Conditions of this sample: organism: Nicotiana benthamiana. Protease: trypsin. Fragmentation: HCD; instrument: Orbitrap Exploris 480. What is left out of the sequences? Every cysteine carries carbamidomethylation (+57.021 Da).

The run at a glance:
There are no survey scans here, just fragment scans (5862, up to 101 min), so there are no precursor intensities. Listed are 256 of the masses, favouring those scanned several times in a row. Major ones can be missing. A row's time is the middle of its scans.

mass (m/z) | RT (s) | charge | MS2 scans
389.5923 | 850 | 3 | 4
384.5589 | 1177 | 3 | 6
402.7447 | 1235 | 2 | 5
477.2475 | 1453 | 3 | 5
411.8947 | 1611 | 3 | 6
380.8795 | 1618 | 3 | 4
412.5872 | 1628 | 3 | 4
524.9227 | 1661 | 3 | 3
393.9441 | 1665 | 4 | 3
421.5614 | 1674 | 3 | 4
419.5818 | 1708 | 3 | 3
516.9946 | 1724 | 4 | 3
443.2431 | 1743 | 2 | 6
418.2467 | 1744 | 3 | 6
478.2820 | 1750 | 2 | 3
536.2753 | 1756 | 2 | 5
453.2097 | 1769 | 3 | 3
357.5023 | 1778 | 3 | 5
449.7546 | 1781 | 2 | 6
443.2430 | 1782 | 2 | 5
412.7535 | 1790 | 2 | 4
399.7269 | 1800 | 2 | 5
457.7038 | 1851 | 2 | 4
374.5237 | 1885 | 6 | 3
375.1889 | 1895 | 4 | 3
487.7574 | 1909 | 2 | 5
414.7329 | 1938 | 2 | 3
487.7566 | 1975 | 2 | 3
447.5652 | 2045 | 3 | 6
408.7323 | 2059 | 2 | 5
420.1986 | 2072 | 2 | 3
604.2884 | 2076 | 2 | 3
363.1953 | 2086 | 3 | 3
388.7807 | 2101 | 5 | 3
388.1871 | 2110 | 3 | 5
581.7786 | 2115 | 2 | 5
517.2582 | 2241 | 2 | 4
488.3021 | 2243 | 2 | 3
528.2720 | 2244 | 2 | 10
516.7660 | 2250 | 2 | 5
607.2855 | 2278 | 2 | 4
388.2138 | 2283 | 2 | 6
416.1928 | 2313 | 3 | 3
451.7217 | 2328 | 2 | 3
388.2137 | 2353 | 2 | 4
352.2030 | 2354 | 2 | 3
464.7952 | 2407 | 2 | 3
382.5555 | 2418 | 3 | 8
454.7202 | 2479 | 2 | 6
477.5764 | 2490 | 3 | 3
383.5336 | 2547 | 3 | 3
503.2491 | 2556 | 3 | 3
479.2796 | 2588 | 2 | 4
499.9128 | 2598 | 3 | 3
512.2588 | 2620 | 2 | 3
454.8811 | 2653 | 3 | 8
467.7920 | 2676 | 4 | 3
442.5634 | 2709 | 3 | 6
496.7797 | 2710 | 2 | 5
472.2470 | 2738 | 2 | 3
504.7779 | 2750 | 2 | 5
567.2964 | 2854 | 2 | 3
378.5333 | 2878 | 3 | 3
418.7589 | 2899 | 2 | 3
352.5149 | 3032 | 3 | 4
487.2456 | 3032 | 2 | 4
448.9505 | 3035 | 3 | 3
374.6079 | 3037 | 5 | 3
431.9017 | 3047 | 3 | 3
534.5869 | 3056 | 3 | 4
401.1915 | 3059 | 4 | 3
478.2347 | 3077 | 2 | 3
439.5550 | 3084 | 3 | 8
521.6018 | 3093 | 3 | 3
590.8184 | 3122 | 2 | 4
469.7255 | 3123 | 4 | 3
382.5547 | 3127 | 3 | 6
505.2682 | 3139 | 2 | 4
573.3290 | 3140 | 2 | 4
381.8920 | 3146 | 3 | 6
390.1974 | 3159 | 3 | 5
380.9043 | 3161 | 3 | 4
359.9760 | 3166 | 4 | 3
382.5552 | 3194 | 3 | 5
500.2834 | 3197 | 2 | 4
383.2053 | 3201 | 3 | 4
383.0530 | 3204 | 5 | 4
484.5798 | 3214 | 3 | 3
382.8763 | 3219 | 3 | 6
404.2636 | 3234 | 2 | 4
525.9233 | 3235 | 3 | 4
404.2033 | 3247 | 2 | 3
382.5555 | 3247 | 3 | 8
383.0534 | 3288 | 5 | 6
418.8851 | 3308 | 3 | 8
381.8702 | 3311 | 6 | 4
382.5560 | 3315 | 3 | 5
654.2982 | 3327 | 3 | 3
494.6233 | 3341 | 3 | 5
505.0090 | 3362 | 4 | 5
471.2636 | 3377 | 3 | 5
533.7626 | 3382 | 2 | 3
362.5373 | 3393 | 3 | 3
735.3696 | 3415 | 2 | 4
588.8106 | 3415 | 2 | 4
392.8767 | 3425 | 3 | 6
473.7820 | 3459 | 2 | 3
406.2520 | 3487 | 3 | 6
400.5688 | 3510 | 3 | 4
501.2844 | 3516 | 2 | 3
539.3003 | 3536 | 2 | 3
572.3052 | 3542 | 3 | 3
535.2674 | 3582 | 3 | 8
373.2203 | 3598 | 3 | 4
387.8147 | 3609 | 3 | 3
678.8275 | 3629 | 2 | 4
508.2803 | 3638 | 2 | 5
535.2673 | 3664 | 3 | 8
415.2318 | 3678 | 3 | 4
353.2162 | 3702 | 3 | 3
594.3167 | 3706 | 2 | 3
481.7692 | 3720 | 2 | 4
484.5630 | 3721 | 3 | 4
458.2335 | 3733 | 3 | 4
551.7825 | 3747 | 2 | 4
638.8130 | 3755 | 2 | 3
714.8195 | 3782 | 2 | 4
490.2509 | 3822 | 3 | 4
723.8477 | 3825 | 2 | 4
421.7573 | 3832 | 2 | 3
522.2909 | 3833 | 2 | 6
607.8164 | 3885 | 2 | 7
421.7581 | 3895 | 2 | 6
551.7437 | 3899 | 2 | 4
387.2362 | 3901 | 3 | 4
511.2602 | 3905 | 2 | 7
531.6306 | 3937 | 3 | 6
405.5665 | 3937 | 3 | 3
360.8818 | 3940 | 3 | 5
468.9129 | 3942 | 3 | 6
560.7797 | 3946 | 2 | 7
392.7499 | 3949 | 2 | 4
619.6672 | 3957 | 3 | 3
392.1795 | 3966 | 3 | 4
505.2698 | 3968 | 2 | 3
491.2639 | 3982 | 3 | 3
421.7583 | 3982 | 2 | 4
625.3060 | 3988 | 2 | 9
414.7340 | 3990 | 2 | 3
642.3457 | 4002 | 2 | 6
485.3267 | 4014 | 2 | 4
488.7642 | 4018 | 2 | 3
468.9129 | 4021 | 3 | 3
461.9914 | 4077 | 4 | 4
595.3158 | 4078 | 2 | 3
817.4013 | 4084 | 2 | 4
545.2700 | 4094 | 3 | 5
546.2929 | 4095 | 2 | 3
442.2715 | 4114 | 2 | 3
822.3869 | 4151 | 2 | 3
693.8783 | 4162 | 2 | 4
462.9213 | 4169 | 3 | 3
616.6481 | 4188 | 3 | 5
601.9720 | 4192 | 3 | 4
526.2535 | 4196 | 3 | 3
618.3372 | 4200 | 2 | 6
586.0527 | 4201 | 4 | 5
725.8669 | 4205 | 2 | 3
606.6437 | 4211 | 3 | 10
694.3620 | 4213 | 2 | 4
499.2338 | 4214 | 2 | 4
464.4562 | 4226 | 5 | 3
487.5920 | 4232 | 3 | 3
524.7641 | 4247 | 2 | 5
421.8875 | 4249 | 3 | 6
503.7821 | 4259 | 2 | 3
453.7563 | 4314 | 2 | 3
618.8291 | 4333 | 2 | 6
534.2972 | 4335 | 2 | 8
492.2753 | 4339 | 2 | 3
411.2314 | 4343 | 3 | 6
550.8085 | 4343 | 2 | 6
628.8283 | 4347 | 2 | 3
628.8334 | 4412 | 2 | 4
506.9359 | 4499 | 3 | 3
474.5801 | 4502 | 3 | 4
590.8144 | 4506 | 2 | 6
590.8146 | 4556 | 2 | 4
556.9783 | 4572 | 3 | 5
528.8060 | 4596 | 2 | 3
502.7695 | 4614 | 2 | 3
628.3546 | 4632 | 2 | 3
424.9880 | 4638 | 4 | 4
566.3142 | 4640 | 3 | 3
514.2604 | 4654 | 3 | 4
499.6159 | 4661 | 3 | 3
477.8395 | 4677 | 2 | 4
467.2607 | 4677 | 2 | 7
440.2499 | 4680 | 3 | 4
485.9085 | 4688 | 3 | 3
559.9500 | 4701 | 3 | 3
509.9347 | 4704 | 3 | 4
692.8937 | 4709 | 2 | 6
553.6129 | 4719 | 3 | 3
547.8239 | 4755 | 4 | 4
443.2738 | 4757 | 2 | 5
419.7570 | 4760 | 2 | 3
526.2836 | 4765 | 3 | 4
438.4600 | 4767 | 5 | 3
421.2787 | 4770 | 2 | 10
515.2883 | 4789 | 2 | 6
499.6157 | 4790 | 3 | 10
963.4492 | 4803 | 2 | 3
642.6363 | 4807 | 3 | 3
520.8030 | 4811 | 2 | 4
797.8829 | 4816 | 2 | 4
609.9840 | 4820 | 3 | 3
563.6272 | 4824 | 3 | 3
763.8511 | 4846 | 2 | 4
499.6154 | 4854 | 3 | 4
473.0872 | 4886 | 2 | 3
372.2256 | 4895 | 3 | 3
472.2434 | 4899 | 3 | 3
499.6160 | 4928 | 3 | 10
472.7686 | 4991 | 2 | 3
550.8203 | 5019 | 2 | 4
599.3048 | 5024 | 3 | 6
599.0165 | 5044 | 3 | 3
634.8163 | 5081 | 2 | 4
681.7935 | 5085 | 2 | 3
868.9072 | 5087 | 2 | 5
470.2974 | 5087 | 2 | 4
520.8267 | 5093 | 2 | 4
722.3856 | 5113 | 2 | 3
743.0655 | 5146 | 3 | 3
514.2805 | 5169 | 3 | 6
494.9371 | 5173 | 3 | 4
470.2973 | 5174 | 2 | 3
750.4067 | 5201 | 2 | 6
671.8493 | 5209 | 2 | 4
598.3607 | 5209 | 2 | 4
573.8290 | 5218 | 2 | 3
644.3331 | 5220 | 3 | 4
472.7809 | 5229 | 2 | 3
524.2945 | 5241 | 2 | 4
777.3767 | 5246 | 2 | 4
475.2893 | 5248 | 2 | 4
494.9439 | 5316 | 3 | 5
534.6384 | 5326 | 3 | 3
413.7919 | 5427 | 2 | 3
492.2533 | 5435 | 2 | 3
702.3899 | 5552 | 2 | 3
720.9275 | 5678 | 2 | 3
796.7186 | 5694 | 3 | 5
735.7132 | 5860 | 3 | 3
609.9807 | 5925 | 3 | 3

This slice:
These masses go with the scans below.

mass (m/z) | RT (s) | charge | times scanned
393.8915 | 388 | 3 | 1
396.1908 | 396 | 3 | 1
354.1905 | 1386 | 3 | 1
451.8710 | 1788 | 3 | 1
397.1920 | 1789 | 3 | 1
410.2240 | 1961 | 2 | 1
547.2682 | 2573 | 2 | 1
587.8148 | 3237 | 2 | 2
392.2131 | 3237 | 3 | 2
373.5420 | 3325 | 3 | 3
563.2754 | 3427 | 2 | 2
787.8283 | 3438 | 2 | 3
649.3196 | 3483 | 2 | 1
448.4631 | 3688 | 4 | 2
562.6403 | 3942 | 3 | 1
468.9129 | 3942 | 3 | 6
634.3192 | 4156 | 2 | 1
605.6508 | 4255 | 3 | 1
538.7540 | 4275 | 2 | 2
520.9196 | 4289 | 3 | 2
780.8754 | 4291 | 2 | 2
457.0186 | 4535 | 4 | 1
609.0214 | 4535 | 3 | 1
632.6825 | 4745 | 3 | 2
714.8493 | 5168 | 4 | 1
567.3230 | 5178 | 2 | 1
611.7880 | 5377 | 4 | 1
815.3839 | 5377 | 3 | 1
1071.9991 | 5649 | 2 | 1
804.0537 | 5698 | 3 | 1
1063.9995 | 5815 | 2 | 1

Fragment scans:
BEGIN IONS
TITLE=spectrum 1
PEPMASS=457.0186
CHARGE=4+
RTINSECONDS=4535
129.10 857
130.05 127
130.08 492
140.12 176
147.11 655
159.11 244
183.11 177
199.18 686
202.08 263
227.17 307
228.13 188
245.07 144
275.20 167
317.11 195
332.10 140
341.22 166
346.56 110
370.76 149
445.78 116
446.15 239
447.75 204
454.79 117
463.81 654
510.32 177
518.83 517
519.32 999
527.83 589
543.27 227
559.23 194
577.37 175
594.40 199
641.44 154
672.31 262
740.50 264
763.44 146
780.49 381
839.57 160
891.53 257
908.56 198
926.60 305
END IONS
Proposed peptide: IINSDEVQSVVRPIKK 0.99
Fragment annotation: y1-H2O at 129.10 | y1-NH3 at 130.08 | y1 at 147.11 | a2 at 199.18 | int. NS at 202.08 | b2 at 227.17 | int. IN at 228.13 | int. DE at 245.07 | y2 at 275.20 | int. NSD at 317.11 | int. SDE at 332.10 | b3 at 341.22 | y6^2+ at 370.76 | int. NSDE at 446.15 | y8^2+ at 463.81 | y9-H2O^2+ at 518.83 | y9-NH3^2+ at 519.32 | y9^2+ at 527.83 | b5 at 543.27 | y10^2+ at 577.37 | y5 at 641.44 | b6 at 672.31 | y6 at 740.50 | y7 at 839.57 | y8 at 926.60

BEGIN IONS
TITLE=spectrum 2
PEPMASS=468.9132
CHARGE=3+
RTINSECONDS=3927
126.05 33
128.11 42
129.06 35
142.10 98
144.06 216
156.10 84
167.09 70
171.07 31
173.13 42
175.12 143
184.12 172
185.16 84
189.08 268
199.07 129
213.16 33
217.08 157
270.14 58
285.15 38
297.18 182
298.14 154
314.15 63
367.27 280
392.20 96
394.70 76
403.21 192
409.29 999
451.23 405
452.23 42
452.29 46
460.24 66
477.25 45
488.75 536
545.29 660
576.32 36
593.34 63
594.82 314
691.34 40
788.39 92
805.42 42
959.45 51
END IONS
Proposed peptide: DTVLGNPDVYRR 0.99
Fragment annotation: y1 at 175.12 | int. VL-CO at 185.16 | a2 at 189.08 | b2-H2O at 199.07 | int. VL at 213.16 | b2 at 217.08 | int. LGN at 285.15 | y4^2+ at 297.18 | b3-H2O at 298.14 | y6-NH3^2+ at 394.70 | y6^2+ at 403.21 | y7-H2O^2+ at 451.23 | y7^2+ at 460.24 | y3-NH3 at 477.25 | y8^2+ at 488.75 | y9^2+ at 545.29 | y4-NH3 at 576.32 | y4 at 593.34 | y10^2+ at 594.82 | y5-NH3 at 691.34 | y6-NH3 at 788.39 | y6 at 805.42 | y8-NH3 at 959.45

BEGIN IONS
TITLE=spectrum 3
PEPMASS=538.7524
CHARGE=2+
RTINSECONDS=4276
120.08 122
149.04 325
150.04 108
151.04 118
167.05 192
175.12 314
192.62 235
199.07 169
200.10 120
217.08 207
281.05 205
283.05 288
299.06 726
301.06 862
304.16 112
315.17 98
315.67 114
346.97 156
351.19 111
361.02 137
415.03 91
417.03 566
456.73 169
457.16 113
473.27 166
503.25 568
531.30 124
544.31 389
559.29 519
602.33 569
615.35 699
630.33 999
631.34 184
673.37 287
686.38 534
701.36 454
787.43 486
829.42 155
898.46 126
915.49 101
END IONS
Proposed peptide: (-17.03)-QFSEVAQER 0.90
Fragment annotation: F immonium at 120.08 | y1 at 175.12 | y2 at 304.16 | b4-H2O at 457.16 | y4 at 503.25 | y5 at 602.33

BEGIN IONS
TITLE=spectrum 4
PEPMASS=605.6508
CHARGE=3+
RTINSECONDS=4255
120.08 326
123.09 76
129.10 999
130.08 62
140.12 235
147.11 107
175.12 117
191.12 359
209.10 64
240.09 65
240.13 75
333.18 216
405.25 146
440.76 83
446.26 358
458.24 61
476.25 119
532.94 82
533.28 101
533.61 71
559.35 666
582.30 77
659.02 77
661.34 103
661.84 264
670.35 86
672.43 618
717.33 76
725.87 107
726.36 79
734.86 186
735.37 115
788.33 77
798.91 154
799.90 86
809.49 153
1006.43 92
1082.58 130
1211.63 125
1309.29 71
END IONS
Proposed peptide: AFKEQESDAHLLIASR 0.99
Fragment annotation: F immonium at 120.08 | y1 at 175.12 | a2 at 191.12 | int. AH at 209.10 | y3 at 333.18 | y7^2+ at 405.25 | y8^2+ at 440.76 | y4 at 446.26 | b4-H2O at 458.24 | b4 at 476.25 | y14^3+ at 532.94 | y10-NH3^2+ at 533.28 | y5 at 559.35 | y12-H2O^2+ at 661.34 | y12-NH3^2+ at 661.84 | y12^2+ at 670.35 | y6 at 672.43 | y13-H2O^2+ at 725.87 | y13-NH3^2+ at 726.36 | y13^2+ at 734.86 | y14^2+ at 798.91 | y7 at 809.49 | b9 at 1006.43 | y10 at 1082.58 | y11 at 1211.63

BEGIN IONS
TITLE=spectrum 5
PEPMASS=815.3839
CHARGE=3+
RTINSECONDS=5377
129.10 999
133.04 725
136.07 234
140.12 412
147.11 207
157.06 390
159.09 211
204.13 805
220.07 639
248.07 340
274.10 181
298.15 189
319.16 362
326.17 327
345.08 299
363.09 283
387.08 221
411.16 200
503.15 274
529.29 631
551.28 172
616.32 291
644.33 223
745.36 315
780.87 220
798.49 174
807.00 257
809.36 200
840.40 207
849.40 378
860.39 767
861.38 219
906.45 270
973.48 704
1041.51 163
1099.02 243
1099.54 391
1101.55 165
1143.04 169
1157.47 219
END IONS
Proposed peptide: CSDGTILHTGDWKIDESPLDGK 0.99
Fragment annotation: y1-H2O at 129.10 | a1 at 133.04 | y1 at 147.11 | W immonium at 159.09 | y2 at 204.13 | a2 at 220.07 | b2 at 248.07 | int. DGT at 274.10 | y3 at 319.16 | int. PLD at 326.17 | b3-H2O at 345.08 | b3 at 363.09 | int. HTGD at 411.16 | b5-H2O at 503.15 | y5 at 529.29 | y10^2+ at 551.28 | y6 at 616.32 | y11^2+ at 644.33 | y7 at 745.36 | y14^2+ at 780.87 | precursor-H2O^3+ at 809.36 | y15-H2O^2+ at 840.40 | y15^2+ at 849.40 | y8 at 860.39 | y9 at 973.48 | y19^2+ at 1041.51 | y20^2+ at 1099.02 | y10 at 1101.55 | b11 at 1157.47

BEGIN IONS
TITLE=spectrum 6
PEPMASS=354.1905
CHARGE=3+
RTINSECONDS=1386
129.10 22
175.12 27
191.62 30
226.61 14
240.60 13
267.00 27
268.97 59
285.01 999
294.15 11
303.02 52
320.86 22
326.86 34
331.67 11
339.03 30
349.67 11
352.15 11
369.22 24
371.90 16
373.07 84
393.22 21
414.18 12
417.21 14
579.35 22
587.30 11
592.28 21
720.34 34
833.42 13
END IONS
Proposed peptide: AGVIQECKR 0.85 / anything else 0.15
Fragment annotation: y1 at 175.12 | y6^2+ at 417.21 | y4 at 592.28 | y5 at 720.34 | y6 at 833.42

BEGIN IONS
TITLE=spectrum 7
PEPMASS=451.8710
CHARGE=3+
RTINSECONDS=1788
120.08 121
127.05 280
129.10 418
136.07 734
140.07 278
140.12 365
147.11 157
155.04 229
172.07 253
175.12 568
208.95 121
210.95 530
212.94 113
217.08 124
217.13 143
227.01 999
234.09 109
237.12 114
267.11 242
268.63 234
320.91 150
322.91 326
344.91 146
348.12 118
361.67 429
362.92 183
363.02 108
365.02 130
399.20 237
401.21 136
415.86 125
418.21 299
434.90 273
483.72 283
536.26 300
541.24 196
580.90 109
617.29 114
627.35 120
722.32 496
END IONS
Proposed peptide: GNTDMLGEHSHR 0.99
Fragment annotation: b2-NH3 at 155.04 | b2 at 172.07 | y1 at 175.12 | y4^2+ at 268.63 | int. TDM at 348.12 | y6^2+ at 361.67 | y3 at 399.20 | y7^2+ at 418.21 | y8^2+ at 483.72 | y4 at 536.26 | y9^2+ at 541.24 | y6 at 722.32

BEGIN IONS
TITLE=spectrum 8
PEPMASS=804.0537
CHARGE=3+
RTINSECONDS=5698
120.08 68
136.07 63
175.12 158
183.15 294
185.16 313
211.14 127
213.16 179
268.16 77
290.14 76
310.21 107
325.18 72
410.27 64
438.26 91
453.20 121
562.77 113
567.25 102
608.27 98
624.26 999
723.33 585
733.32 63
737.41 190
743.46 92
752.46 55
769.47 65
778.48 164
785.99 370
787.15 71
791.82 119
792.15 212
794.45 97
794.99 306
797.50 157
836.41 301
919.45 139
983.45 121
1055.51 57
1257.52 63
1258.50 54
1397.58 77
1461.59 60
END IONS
Proposed peptide: VLPIGGLGEIGM(+15.99)NCM(+15.99)LVGNYDR 0.99
Fragment annotation: Y immonium at 136.07 | y1 at 175.12 | a2 at 185.16 | b2 at 213.16 | int. PIG at 268.16 | y2 at 290.14 | b3 at 310.21 | int. PIGG at 325.18 | int. PIGGL at 438.26 | y3 at 453.20 | y4 at 567.25 | y5 at 624.26 | y6 at 723.33 | y7 at 836.41 | y8-CH4SO at 919.45 | y8 at 983.45 | y10 at 1257.52 | y12-CH4SO at 1397.58 | y12 at 1461.59

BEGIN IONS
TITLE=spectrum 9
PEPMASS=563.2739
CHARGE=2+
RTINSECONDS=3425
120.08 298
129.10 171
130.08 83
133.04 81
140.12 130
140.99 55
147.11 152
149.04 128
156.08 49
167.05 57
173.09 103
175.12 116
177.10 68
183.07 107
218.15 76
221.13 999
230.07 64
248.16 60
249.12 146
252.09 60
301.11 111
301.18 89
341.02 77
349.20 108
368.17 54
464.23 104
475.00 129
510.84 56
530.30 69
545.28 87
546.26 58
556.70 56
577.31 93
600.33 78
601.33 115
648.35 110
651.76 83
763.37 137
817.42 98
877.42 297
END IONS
Proposed peptide: TFNDALDTTK 0.99
Fragment annotation: F immonium at 120.08 | y1-H2O at 129.10 | y1-NH3 at 130.08 | y1 at 147.11 | a2 at 221.13 | int. ND at 230.07 | y2 at 248.16 | b2 at 249.12 | int. NDA at 301.11 | y3 at 349.20 | y4 at 464.23 | y5 at 577.31 | y6 at 648.35 | y7 at 763.37 | y8 at 877.42

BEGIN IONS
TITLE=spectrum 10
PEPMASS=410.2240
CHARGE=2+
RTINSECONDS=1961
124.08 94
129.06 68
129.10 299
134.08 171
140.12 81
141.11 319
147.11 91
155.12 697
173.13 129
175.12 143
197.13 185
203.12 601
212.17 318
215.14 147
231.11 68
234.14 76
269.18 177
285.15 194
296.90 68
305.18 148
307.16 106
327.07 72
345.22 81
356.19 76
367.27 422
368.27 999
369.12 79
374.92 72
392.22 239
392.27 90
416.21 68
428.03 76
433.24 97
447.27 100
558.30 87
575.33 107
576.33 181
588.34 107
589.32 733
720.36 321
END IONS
Proposed peptide: VMGVQASK 0.99
Fragment annotation: y1-H2O at 129.10 | y1 at 147.11 | a2 at 203.12 | b2 at 231.11 | y2 at 234.14 | int. GVQ at 285.15 | y3 at 305.18 | int. GVQA at 356.19 | y4-NH3 at 416.21 | y4 at 433.24 | y6 at 589.32 | y7 at 720.36

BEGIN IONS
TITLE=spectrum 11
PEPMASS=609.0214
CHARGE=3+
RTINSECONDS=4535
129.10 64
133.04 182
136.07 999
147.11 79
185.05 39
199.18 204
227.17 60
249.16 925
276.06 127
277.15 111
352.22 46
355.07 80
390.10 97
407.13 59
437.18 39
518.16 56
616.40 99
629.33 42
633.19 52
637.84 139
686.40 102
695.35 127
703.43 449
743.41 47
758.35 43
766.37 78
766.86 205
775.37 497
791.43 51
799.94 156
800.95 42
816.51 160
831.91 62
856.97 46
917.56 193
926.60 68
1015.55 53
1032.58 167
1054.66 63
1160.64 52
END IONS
Same neutral mass as scan 1, in a different charge state and at about the same time. Recurring here: that scan's b2, y1 and y8.
Proposed peptide: IINSDEVQSVVRPIKK 0.90
Fragment annotation: y1-H2O at 129.10 | y1 at 147.11 | a2 at 199.18 | b2 at 227.17 | y14-NH3^2+ at 791.43 | y14^2+ at 799.94 | y8 at 926.60 | y9 at 1054.66

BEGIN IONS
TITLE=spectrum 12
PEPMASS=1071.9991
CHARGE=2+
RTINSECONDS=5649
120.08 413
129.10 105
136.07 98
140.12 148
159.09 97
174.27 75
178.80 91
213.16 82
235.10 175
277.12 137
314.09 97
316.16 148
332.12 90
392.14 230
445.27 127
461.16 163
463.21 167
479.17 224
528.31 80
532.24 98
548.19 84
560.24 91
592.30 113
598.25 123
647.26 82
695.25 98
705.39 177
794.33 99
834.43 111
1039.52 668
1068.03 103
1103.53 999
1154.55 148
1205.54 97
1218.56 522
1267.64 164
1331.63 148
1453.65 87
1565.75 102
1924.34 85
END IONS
Proposed peptide: VSFEDSFIDPGDEIM(+15.99)AQVK 0.95 / VSFEDSFIDPGDEIMSQVK 0.05
Fragment annotation (best match): F immonium at 120.08 | y1-H2O at 129.10 | int. SF at 235.10 | int. FE at 277.12 | b3-H2O at 316.16 | int. FED at 392.14 | y4 at 445.27 | b4 at 463.21 | int. SFED at 479.17 | y5-CH4SO at 528.31 | y5 at 592.30 | b6-H2O at 647.26 | y6 at 705.39 | b7-H2O at 794.33 | y7 at 834.43 | y10 at 1103.53 | y11-CH4SO at 1154.55 | y11 at 1218.56 | y12-CH4SO at 1267.64 | y12 at 1331.63 | y14 at 1565.75

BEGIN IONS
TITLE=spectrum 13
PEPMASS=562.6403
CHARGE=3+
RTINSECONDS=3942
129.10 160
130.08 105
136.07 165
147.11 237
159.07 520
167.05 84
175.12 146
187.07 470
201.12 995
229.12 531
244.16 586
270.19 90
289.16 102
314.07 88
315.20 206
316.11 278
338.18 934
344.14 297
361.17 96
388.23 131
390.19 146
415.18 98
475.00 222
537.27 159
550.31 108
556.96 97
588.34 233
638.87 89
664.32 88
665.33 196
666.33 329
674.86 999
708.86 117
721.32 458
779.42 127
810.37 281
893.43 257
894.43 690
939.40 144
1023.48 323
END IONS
Proposed peptide: RLPPIQSGDRIDYR 0.90
Fragment annotation: Y immonium at 136.07 | y1 at 175.12 | b2 at 270.19 | y2 at 338.18 | precursor-NH3^3+ at 556.96 | b12^2+ at 674.86 | y12^2+ at 708.86 | y7 at 894.43

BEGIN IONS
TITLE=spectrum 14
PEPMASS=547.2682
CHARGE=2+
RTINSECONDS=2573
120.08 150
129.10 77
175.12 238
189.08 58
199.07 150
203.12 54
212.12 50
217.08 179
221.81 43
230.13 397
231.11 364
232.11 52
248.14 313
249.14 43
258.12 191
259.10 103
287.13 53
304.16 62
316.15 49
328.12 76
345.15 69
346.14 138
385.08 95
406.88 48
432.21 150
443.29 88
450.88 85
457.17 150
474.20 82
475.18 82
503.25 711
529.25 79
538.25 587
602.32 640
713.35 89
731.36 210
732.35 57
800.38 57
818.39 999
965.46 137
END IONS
Relative to scan 3, the neutral mass is about 17.03 Da heavier. Shared peaks include that scan's y1, y2, y4 and y5.
Proposed peptide: QFSEVAQER 0.99
Fragment annotation: F immonium at 120.08 | y1 at 175.12 | int. SE-CO at 189.08 | int. SE-H2O at 199.07 | int. SE at 217.08 | a2 at 248.14 | b2-H2O at 258.12 | b2-NH3 at 259.10 | y2-NH3 at 287.13 | y2 at 304.16 | int. SEV at 316.15 | b3-H2O at 345.15 | b3-NH3 at 346.14 | y3 at 432.21 | b4-H2O at 474.20 | b4-NH3 at 475.18 | y4 at 503.25 | precursor-H2O^2+ at 538.25 | y5 at 602.32 | y6-H2O at 713.35 | y6 at 731.36 | y7-H2O at 800.38 | y7 at 818.39 | y8 at 965.46

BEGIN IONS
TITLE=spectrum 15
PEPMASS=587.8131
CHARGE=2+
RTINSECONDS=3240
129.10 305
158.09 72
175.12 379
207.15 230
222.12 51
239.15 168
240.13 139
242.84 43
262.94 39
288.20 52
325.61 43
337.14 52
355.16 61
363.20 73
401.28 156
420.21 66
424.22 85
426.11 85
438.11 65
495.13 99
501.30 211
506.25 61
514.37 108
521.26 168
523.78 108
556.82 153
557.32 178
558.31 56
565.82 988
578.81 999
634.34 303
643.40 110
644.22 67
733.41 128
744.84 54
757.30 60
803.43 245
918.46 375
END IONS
Proposed peptide: QKDCEILIR 0.90
Fragment annotation: y1-NH3 at 158.09 | y1 at 175.12 | b2-H2O at 239.15 | b2-NH3 at 240.13 | y2 at 288.20 | b3-NH3 at 355.16 | y3 at 401.28 | y4 at 514.37 | y8^2+ at 523.78 | precursor-H2O^2+ at 578.81 | y5 at 643.40 | b5-NH3 at 644.22 | b6-NH3 at 757.30 | y6 at 803.43 | y7 at 918.46

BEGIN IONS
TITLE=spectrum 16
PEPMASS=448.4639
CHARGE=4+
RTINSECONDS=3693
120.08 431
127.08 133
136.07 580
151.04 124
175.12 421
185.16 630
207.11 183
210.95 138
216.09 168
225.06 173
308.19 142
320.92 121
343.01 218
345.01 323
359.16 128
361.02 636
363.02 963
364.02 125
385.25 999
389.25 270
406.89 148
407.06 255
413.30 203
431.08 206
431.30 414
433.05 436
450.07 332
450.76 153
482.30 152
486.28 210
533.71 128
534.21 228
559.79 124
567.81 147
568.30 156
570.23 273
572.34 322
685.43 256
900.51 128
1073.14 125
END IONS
Proposed peptide: no reliable match

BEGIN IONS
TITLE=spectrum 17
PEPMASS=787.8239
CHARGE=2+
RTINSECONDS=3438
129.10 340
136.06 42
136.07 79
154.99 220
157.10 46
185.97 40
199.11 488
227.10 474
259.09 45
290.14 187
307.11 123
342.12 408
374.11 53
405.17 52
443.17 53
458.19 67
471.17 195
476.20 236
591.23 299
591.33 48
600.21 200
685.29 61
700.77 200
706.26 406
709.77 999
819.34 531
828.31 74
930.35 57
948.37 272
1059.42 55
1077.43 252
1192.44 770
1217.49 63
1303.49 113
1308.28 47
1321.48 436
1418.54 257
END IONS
Proposed peptide: GVPEDEELEDGDRD 0.98
Fragment annotation: a2 at 129.10 | b2 at 157.10 | int. PE-CO at 199.11 | int. PE at 227.10 | int. EE at 259.09 | y2 at 290.14 | int. PED at 342.12 | int. EDE at 374.11 | y3 at 405.17 | int. PEDE at 471.17 | int. PEDEE at 600.21 | y12-H2O^2+ at 700.77 | y6 at 706.26 | y12^2+ at 709.77 | y7 at 819.34 | y8 at 948.37 | y9-H2O at 1059.42 | y9 at 1077.43 | y10 at 1192.44 | y11-H2O at 1303.49 | y11 at 1321.48 | y12 at 1418.54

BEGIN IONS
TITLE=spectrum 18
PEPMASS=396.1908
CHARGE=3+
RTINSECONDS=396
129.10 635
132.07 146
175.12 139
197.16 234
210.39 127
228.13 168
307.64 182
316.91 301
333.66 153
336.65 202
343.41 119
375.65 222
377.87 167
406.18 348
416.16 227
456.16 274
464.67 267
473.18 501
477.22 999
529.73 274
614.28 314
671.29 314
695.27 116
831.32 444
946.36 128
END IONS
Proposed peptide: KINCGHACAR 0.99
Fragment annotation: y1 at 175.12 | int. IN at 228.13 | y5^2+ at 307.64 | y3 at 406.18 | y7^2+ at 416.16 | y8-NH3^2+ at 464.67 | y8^2+ at 473.18 | y4 at 477.22 | y9^2+ at 529.73 | y5 at 614.28 | y6 at 671.29 | y7 at 831.32

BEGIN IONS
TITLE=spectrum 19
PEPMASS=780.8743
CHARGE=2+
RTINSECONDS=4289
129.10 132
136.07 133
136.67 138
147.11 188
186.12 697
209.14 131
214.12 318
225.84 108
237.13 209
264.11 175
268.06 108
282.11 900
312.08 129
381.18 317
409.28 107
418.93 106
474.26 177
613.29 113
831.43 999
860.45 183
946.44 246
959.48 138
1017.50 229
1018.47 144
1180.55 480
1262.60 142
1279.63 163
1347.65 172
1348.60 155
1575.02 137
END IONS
Proposed peptide: SGHVYADPVFPSER 0.90
Fragment annotation: Y immonium at 136.07 | int. HV-CO at 209.14 | int. HV at 237.13 | b3-H2O at 264.11 | b3 at 282.11 | b4 at 381.18 | y7 at 831.43 | y8 at 946.44 | y9 at 1017.50 | y10 at 1180.55 | y11-NH3 at 1262.60 | y11 at 1279.63

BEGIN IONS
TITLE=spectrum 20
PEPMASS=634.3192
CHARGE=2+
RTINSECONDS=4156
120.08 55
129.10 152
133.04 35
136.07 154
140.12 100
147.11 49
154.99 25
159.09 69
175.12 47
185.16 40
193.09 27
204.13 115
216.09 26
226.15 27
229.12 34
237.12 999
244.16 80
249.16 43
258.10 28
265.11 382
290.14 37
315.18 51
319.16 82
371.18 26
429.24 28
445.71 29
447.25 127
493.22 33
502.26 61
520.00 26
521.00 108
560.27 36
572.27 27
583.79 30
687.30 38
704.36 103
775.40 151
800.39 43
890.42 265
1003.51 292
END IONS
Proposed peptide: TYLDAAWKDGK 0.99
Fragment annotation: y1-H2O at 129.10 | Y immonium at 136.07 | y1 at 147.11 | W immonium at 159.09 | y2 at 204.13 | int. LD at 229.12 | a2 at 237.12 | int. DAA at 258.10 | b2 at 265.11 | int. WK at 315.18 | y3 at 319.16 | int. LDAA at 371.18 | y4-H2O at 429.24 | y8^2+ at 445.71 | y4 at 447.25 | b4 at 493.22 | y9^2+ at 502.26 | y10^2+ at 583.79 | y6 at 704.36 | y7 at 775.40 | y8 at 890.42 | y9 at 1003.51

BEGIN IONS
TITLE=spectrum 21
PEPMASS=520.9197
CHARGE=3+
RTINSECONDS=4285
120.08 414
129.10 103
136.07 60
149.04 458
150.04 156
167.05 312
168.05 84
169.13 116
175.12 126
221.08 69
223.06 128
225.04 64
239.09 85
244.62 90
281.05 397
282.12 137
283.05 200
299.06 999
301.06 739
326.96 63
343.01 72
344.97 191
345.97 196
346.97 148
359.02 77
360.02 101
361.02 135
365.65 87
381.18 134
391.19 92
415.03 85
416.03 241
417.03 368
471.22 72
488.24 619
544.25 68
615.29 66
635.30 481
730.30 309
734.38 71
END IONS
Proposed peptide: SGHVYADPVFPSER 0.99
Fragment annotation: F immonium at 120.08 | Y immonium at 136.07 | y1 at 175.12 | y4^2+ at 244.62 | b3 at 282.12 | b7^2+ at 365.65 | b4 at 381.18 | y3 at 391.19 | y4-NH3 at 471.22 | y4 at 488.24 | b5 at 544.25 | b6 at 615.29 | y5 at 635.30 | b7 at 730.30 | y6 at 734.38

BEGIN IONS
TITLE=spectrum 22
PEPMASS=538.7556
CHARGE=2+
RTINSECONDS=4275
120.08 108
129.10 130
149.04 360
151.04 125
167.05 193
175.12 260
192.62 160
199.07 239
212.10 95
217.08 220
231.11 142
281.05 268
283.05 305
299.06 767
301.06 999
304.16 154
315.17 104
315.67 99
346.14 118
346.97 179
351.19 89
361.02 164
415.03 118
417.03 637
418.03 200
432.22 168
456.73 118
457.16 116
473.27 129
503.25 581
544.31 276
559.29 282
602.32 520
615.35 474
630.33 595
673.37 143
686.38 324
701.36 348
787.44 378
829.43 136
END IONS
The same precursor as scan 3 and at about the same time. Recurring here: scan 3's y1, y2, y4 and y5.
Proposed peptide: (-17.03)-QFSEVAQER 0.99
Fragment annotation: F immonium at 120.08 | y1 at 175.12 | a2 at 231.11 | y2 at 304.16 | b3 at 346.14 | y3 at 432.22 | b4-H2O at 457.16 | y4 at 503.25 | y5 at 602.32
Likely interfering peptide: RGTPFAAQTAAANAIR/3 at m/z 539.29, with b3 at 315.17 | y4 at 473.27 | y5 at 544.31 | b5 at 559.29 | y6 at 615.35 | b6 at 630.33 | y7 at 686.38 | b7 at 701.36 | y8 at 787.44 | b8 at 829.43

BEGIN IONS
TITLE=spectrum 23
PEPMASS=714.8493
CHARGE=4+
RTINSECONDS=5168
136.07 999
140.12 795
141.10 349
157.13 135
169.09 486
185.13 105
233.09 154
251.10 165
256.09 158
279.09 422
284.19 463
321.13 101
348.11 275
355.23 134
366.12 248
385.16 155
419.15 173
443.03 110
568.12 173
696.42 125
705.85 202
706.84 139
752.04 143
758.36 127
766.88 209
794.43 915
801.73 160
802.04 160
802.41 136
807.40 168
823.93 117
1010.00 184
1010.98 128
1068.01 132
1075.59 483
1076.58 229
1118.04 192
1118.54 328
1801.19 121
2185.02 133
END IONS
Proposed peptide: not identified

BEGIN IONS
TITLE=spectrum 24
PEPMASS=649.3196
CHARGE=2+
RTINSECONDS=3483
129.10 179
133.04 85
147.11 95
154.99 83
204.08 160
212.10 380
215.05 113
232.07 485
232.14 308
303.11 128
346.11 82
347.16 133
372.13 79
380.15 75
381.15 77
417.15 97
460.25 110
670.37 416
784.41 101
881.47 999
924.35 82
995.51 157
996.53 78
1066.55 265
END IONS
Proposed peptide: ACANPNPIIDGR 0.99
Fragment annotation: C(cam) immonium at 133.04 | a2 at 204.08 | int. NP at 212.10 | b2 at 232.07 | y2 at 232.14 | b3 at 303.11 | int. CAN at 346.11 | y3 at 347.16 | b4 at 417.15 | y4 at 460.25 | y6 at 670.37 | y7 at 784.41 | y8 at 881.47 | y9 at 995.51 | y10 at 1066.55

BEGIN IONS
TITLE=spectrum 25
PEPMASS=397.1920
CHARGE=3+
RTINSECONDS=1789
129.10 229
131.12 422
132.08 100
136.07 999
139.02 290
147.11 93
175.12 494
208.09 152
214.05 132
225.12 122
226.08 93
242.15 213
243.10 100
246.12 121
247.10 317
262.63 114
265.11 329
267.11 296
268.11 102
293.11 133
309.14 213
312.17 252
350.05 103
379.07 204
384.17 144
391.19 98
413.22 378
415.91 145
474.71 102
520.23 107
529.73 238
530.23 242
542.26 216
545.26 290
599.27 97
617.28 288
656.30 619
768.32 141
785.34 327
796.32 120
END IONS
Proposed peptide: LQYENETHR 0.99
Fragment annotation: Y immonium at 136.07 | y1 at 175.12 | b2-NH3 at 225.12 | b2 at 242.15 | y4-H2O^2+ at 262.63 | int. YE-CO at 265.11 | int. YE at 293.11 | y2 at 312.17 | y6-H2O^2+ at 384.17 | precursor-H2O^3+ at 391.19 | y3 at 413.22 | y7^2+ at 474.71 | y8-H2O^2+ at 529.73 | y8-NH3^2+ at 530.23 | y4 at 542.26 | y5 at 656.30 | y6-NH3 at 768.32 | y6 at 785.34

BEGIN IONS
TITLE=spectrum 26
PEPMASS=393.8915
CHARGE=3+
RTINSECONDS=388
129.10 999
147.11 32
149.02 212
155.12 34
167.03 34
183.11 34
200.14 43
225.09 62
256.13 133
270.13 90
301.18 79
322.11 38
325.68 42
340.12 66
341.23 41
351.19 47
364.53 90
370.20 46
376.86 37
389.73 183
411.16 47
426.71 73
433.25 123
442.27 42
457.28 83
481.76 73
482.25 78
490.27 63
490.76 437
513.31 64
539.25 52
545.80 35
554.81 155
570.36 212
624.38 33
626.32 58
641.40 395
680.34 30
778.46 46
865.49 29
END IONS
Proposed peptide: AKDSHAIRPGK 0.99
Fragment annotation: y1-H2O at 129.10 | y1 at 147.11 | b2-NH3 at 183.11 | b2 at 200.14 | int. SH at 225.09 | b5^2+ at 270.13 | y3 at 301.18 | int. DSH-H2O at 322.11 | int. DSH at 340.12 | int. AIR at 341.23 | y10^3+ at 370.20 | y7^2+ at 389.73 | int. DSHA at 411.16 | y8^2+ at 433.25 | y4 at 457.28 | y9-H2O^2+ at 481.76 | y9-NH3^2+ at 482.25 | y9^2+ at 490.76 | b5 at 539.25 | y10-H2O^2+ at 545.80 | y10^2+ at 554.81 | y5 at 570.36 | y6-NH3 at 624.38 | y6 at 641.40 | y7 at 778.46 | y8 at 865.49

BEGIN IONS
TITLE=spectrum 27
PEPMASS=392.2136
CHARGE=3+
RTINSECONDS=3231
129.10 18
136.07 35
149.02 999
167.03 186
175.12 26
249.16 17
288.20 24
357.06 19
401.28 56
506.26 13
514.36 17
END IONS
The same neutral mass as scan 15, at another charge and at about the same time. The peaks in common include scan 15's y1, y2, y3 and y4.
Proposed peptide: QKDCEILIR 0.90
Fragment annotation: y1 at 175.12 | y2 at 288.20 | y3 at 401.28 | y4 at 514.36

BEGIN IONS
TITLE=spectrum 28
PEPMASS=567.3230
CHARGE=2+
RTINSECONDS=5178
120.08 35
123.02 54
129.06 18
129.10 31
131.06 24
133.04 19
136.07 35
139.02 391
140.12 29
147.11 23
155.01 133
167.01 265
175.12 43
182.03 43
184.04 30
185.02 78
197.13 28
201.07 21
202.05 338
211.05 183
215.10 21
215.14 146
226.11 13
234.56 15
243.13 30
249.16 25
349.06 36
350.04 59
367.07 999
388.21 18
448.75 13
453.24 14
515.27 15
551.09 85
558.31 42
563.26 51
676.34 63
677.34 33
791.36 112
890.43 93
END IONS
Proposed peptide: unidentified

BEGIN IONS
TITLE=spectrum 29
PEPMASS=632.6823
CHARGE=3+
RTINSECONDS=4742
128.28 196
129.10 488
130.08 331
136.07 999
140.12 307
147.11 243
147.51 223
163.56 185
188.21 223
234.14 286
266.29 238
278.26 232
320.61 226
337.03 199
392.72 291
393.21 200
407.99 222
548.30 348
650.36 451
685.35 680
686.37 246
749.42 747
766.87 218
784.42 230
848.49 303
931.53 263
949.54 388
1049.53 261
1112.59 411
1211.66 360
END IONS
Proposed peptide: APIRPDVVTYVHSNISK 0.99
Fragment annotation: y1-H2O at 129.10 | y1-NH3 at 130.08 | Y immonium at 136.07 | y1 at 147.11 | y2 at 234.14 | y7^2+ at 392.72 | y5 at 548.30 | b6 at 650.36 | y6 at 685.35 | b7 at 749.42 | y7 at 784.42 | b8 at 848.49 | b9-H2O at 931.53 | b9 at 949.54 | b10 at 1112.59 | b11 at 1211.66

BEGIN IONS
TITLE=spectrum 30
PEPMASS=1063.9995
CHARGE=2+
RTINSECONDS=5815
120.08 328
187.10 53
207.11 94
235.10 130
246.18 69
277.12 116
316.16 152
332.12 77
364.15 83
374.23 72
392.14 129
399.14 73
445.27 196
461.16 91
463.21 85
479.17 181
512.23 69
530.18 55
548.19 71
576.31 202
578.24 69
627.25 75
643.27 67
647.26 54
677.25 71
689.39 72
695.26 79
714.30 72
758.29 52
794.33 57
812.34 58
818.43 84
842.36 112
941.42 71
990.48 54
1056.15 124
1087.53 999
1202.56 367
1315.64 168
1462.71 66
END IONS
Compared with scan 12, this peptide measures about 16.00 Da lighter. Shared peaks include scan 12's b4 and y4. Shifted by that mass: that scan's y5 to 576.31, y6 to 689.39, y7 to 818.43, y10 to 1087.53, y11 to 1202.56.
Proposed peptide: VSFEDSFIDPGDEIMAQVK 0.99
Fragment annotation: F immonium at 120.08 | b2 at 187.10 | int. SF-CO at 207.11 | int. SF at 235.10 | y2 at 246.18 | int. FE at 277.12 | b3-H2O at 316.16 | int. SFE at 364.15 | y3 at 374.23 | int. FED at 392.14 | int. PGDE at 399.14 | y4 at 445.27 | b4 at 463.21 | int. SFED at 479.17 | int. PGDEI at 512.23 | y5 at 576.31 | b5 at 578.24 | int. PGDEIM at 643.27 | b6-H2O at 647.26 | y6 at 689.39 | b7-H2O at 794.33 | b7 at 812.34 | y7 at 818.43 | y9 at 990.48 | y10 at 1087.53 | y11 at 1202.56 | y12 at 1315.64 | y13 at 1462.71

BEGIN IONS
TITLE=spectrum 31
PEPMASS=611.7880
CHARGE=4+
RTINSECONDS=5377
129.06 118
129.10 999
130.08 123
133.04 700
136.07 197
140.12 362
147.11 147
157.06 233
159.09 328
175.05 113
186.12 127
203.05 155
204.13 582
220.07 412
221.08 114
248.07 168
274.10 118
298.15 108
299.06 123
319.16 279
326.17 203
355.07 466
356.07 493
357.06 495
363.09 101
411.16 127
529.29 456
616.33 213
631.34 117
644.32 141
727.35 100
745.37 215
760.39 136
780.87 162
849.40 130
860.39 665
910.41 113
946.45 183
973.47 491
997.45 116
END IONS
Same neutral mass as scan 5, in a different charge state and at about the same time. Shared peaks include scan 5's y3, y5, y7, y8, y9, y11^2+, y14^2+ and y15^2+.
Proposed peptide: CSDGTILHTGDWKIDESPLDGK 0.99
Fragment annotation: y1-H2O at 129.10 | y1-NH3 at 130.08 | a1 at 133.04 | y1 at 147.11 | W immonium at 159.09 | y2-H2O at 186.12 | y2 at 204.13 | a2 at 220.07 | b2 at 248.07 | int. DGT at 274.10 | y3 at 319.16 | int. PLD at 326.17 | b3 at 363.09 | int. HTGD at 411.16 | y5 at 529.29 | y11^2+ at 644.32 | y7-H2O at 727.35 | y7 at 745.37 | y14^2+ at 780.87 | y15^2+ at 849.40 | y8 at 860.39 | y9 at 973.47

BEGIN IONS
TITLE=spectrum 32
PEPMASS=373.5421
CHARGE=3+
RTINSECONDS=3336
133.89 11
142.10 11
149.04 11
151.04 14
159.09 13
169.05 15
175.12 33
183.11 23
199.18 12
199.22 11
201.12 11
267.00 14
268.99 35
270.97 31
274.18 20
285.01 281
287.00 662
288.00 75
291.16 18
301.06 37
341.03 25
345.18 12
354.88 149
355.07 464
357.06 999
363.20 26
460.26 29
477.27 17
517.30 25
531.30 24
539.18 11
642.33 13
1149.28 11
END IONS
Proposed peptide: KAYPQAWVR 0.90
Fragment annotation: W immonium at 159.09 | y1 at 175.12 | b2-NH3 at 183.11 | y2 at 274.18 | b3-H2O at 345.18 | b3 at 363.20 | y3 at 460.26 | y4 at 531.30

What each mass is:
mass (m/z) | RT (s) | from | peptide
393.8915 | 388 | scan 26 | AKDSHAIRPGK
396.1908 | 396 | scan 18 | KINCGHACAR
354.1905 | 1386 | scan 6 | AGVIQECKR
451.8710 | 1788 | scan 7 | GNTDMLGEHSHR
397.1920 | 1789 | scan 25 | LQYENETHR
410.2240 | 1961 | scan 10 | VMGVQASK
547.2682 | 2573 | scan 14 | QFSEVAQER
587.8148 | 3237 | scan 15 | QKDCEILIR
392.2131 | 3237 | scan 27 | QKDCEILIR
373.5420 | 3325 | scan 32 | KAYPQAWVR
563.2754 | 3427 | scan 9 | TFNDALDTTK
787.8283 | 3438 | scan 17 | GVPEDEELEDGDRD
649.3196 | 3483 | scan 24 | ACANPNPIIDGR
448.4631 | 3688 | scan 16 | unlabelled
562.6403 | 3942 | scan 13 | RLPPIQSGDRIDYR
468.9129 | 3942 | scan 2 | DTVLGNPDVYRR
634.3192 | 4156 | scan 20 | TYLDAAWKDGK
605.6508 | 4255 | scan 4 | AFKEQESDAHLLIASR
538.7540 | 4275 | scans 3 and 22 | (-17.03)-QFSEVAQER
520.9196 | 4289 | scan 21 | SGHVYADPVFPSER
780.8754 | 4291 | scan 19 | SGHVYADPVFPSER
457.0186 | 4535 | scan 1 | IINSDEVQSVVRPIKK
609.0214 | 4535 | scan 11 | IINSDEVQSVVRPIKK
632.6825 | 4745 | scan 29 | APIRPDVVTYVHSNISK
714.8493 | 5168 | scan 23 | unlabelled
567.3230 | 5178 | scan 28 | unlabelled
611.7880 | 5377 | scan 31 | CSDGTILHTGDWKIDESPLDGK
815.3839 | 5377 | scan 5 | CSDGTILHTGDWKIDESPLDGK
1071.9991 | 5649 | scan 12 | VSFEDSFIDPGDEIM(+15.99)AQVK
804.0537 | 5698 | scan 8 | VLPIGGLGEIGM(+15.99)NCM(+15.99)LVGNYDR
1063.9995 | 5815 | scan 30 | VSFEDSFIDPGDEIMAQVK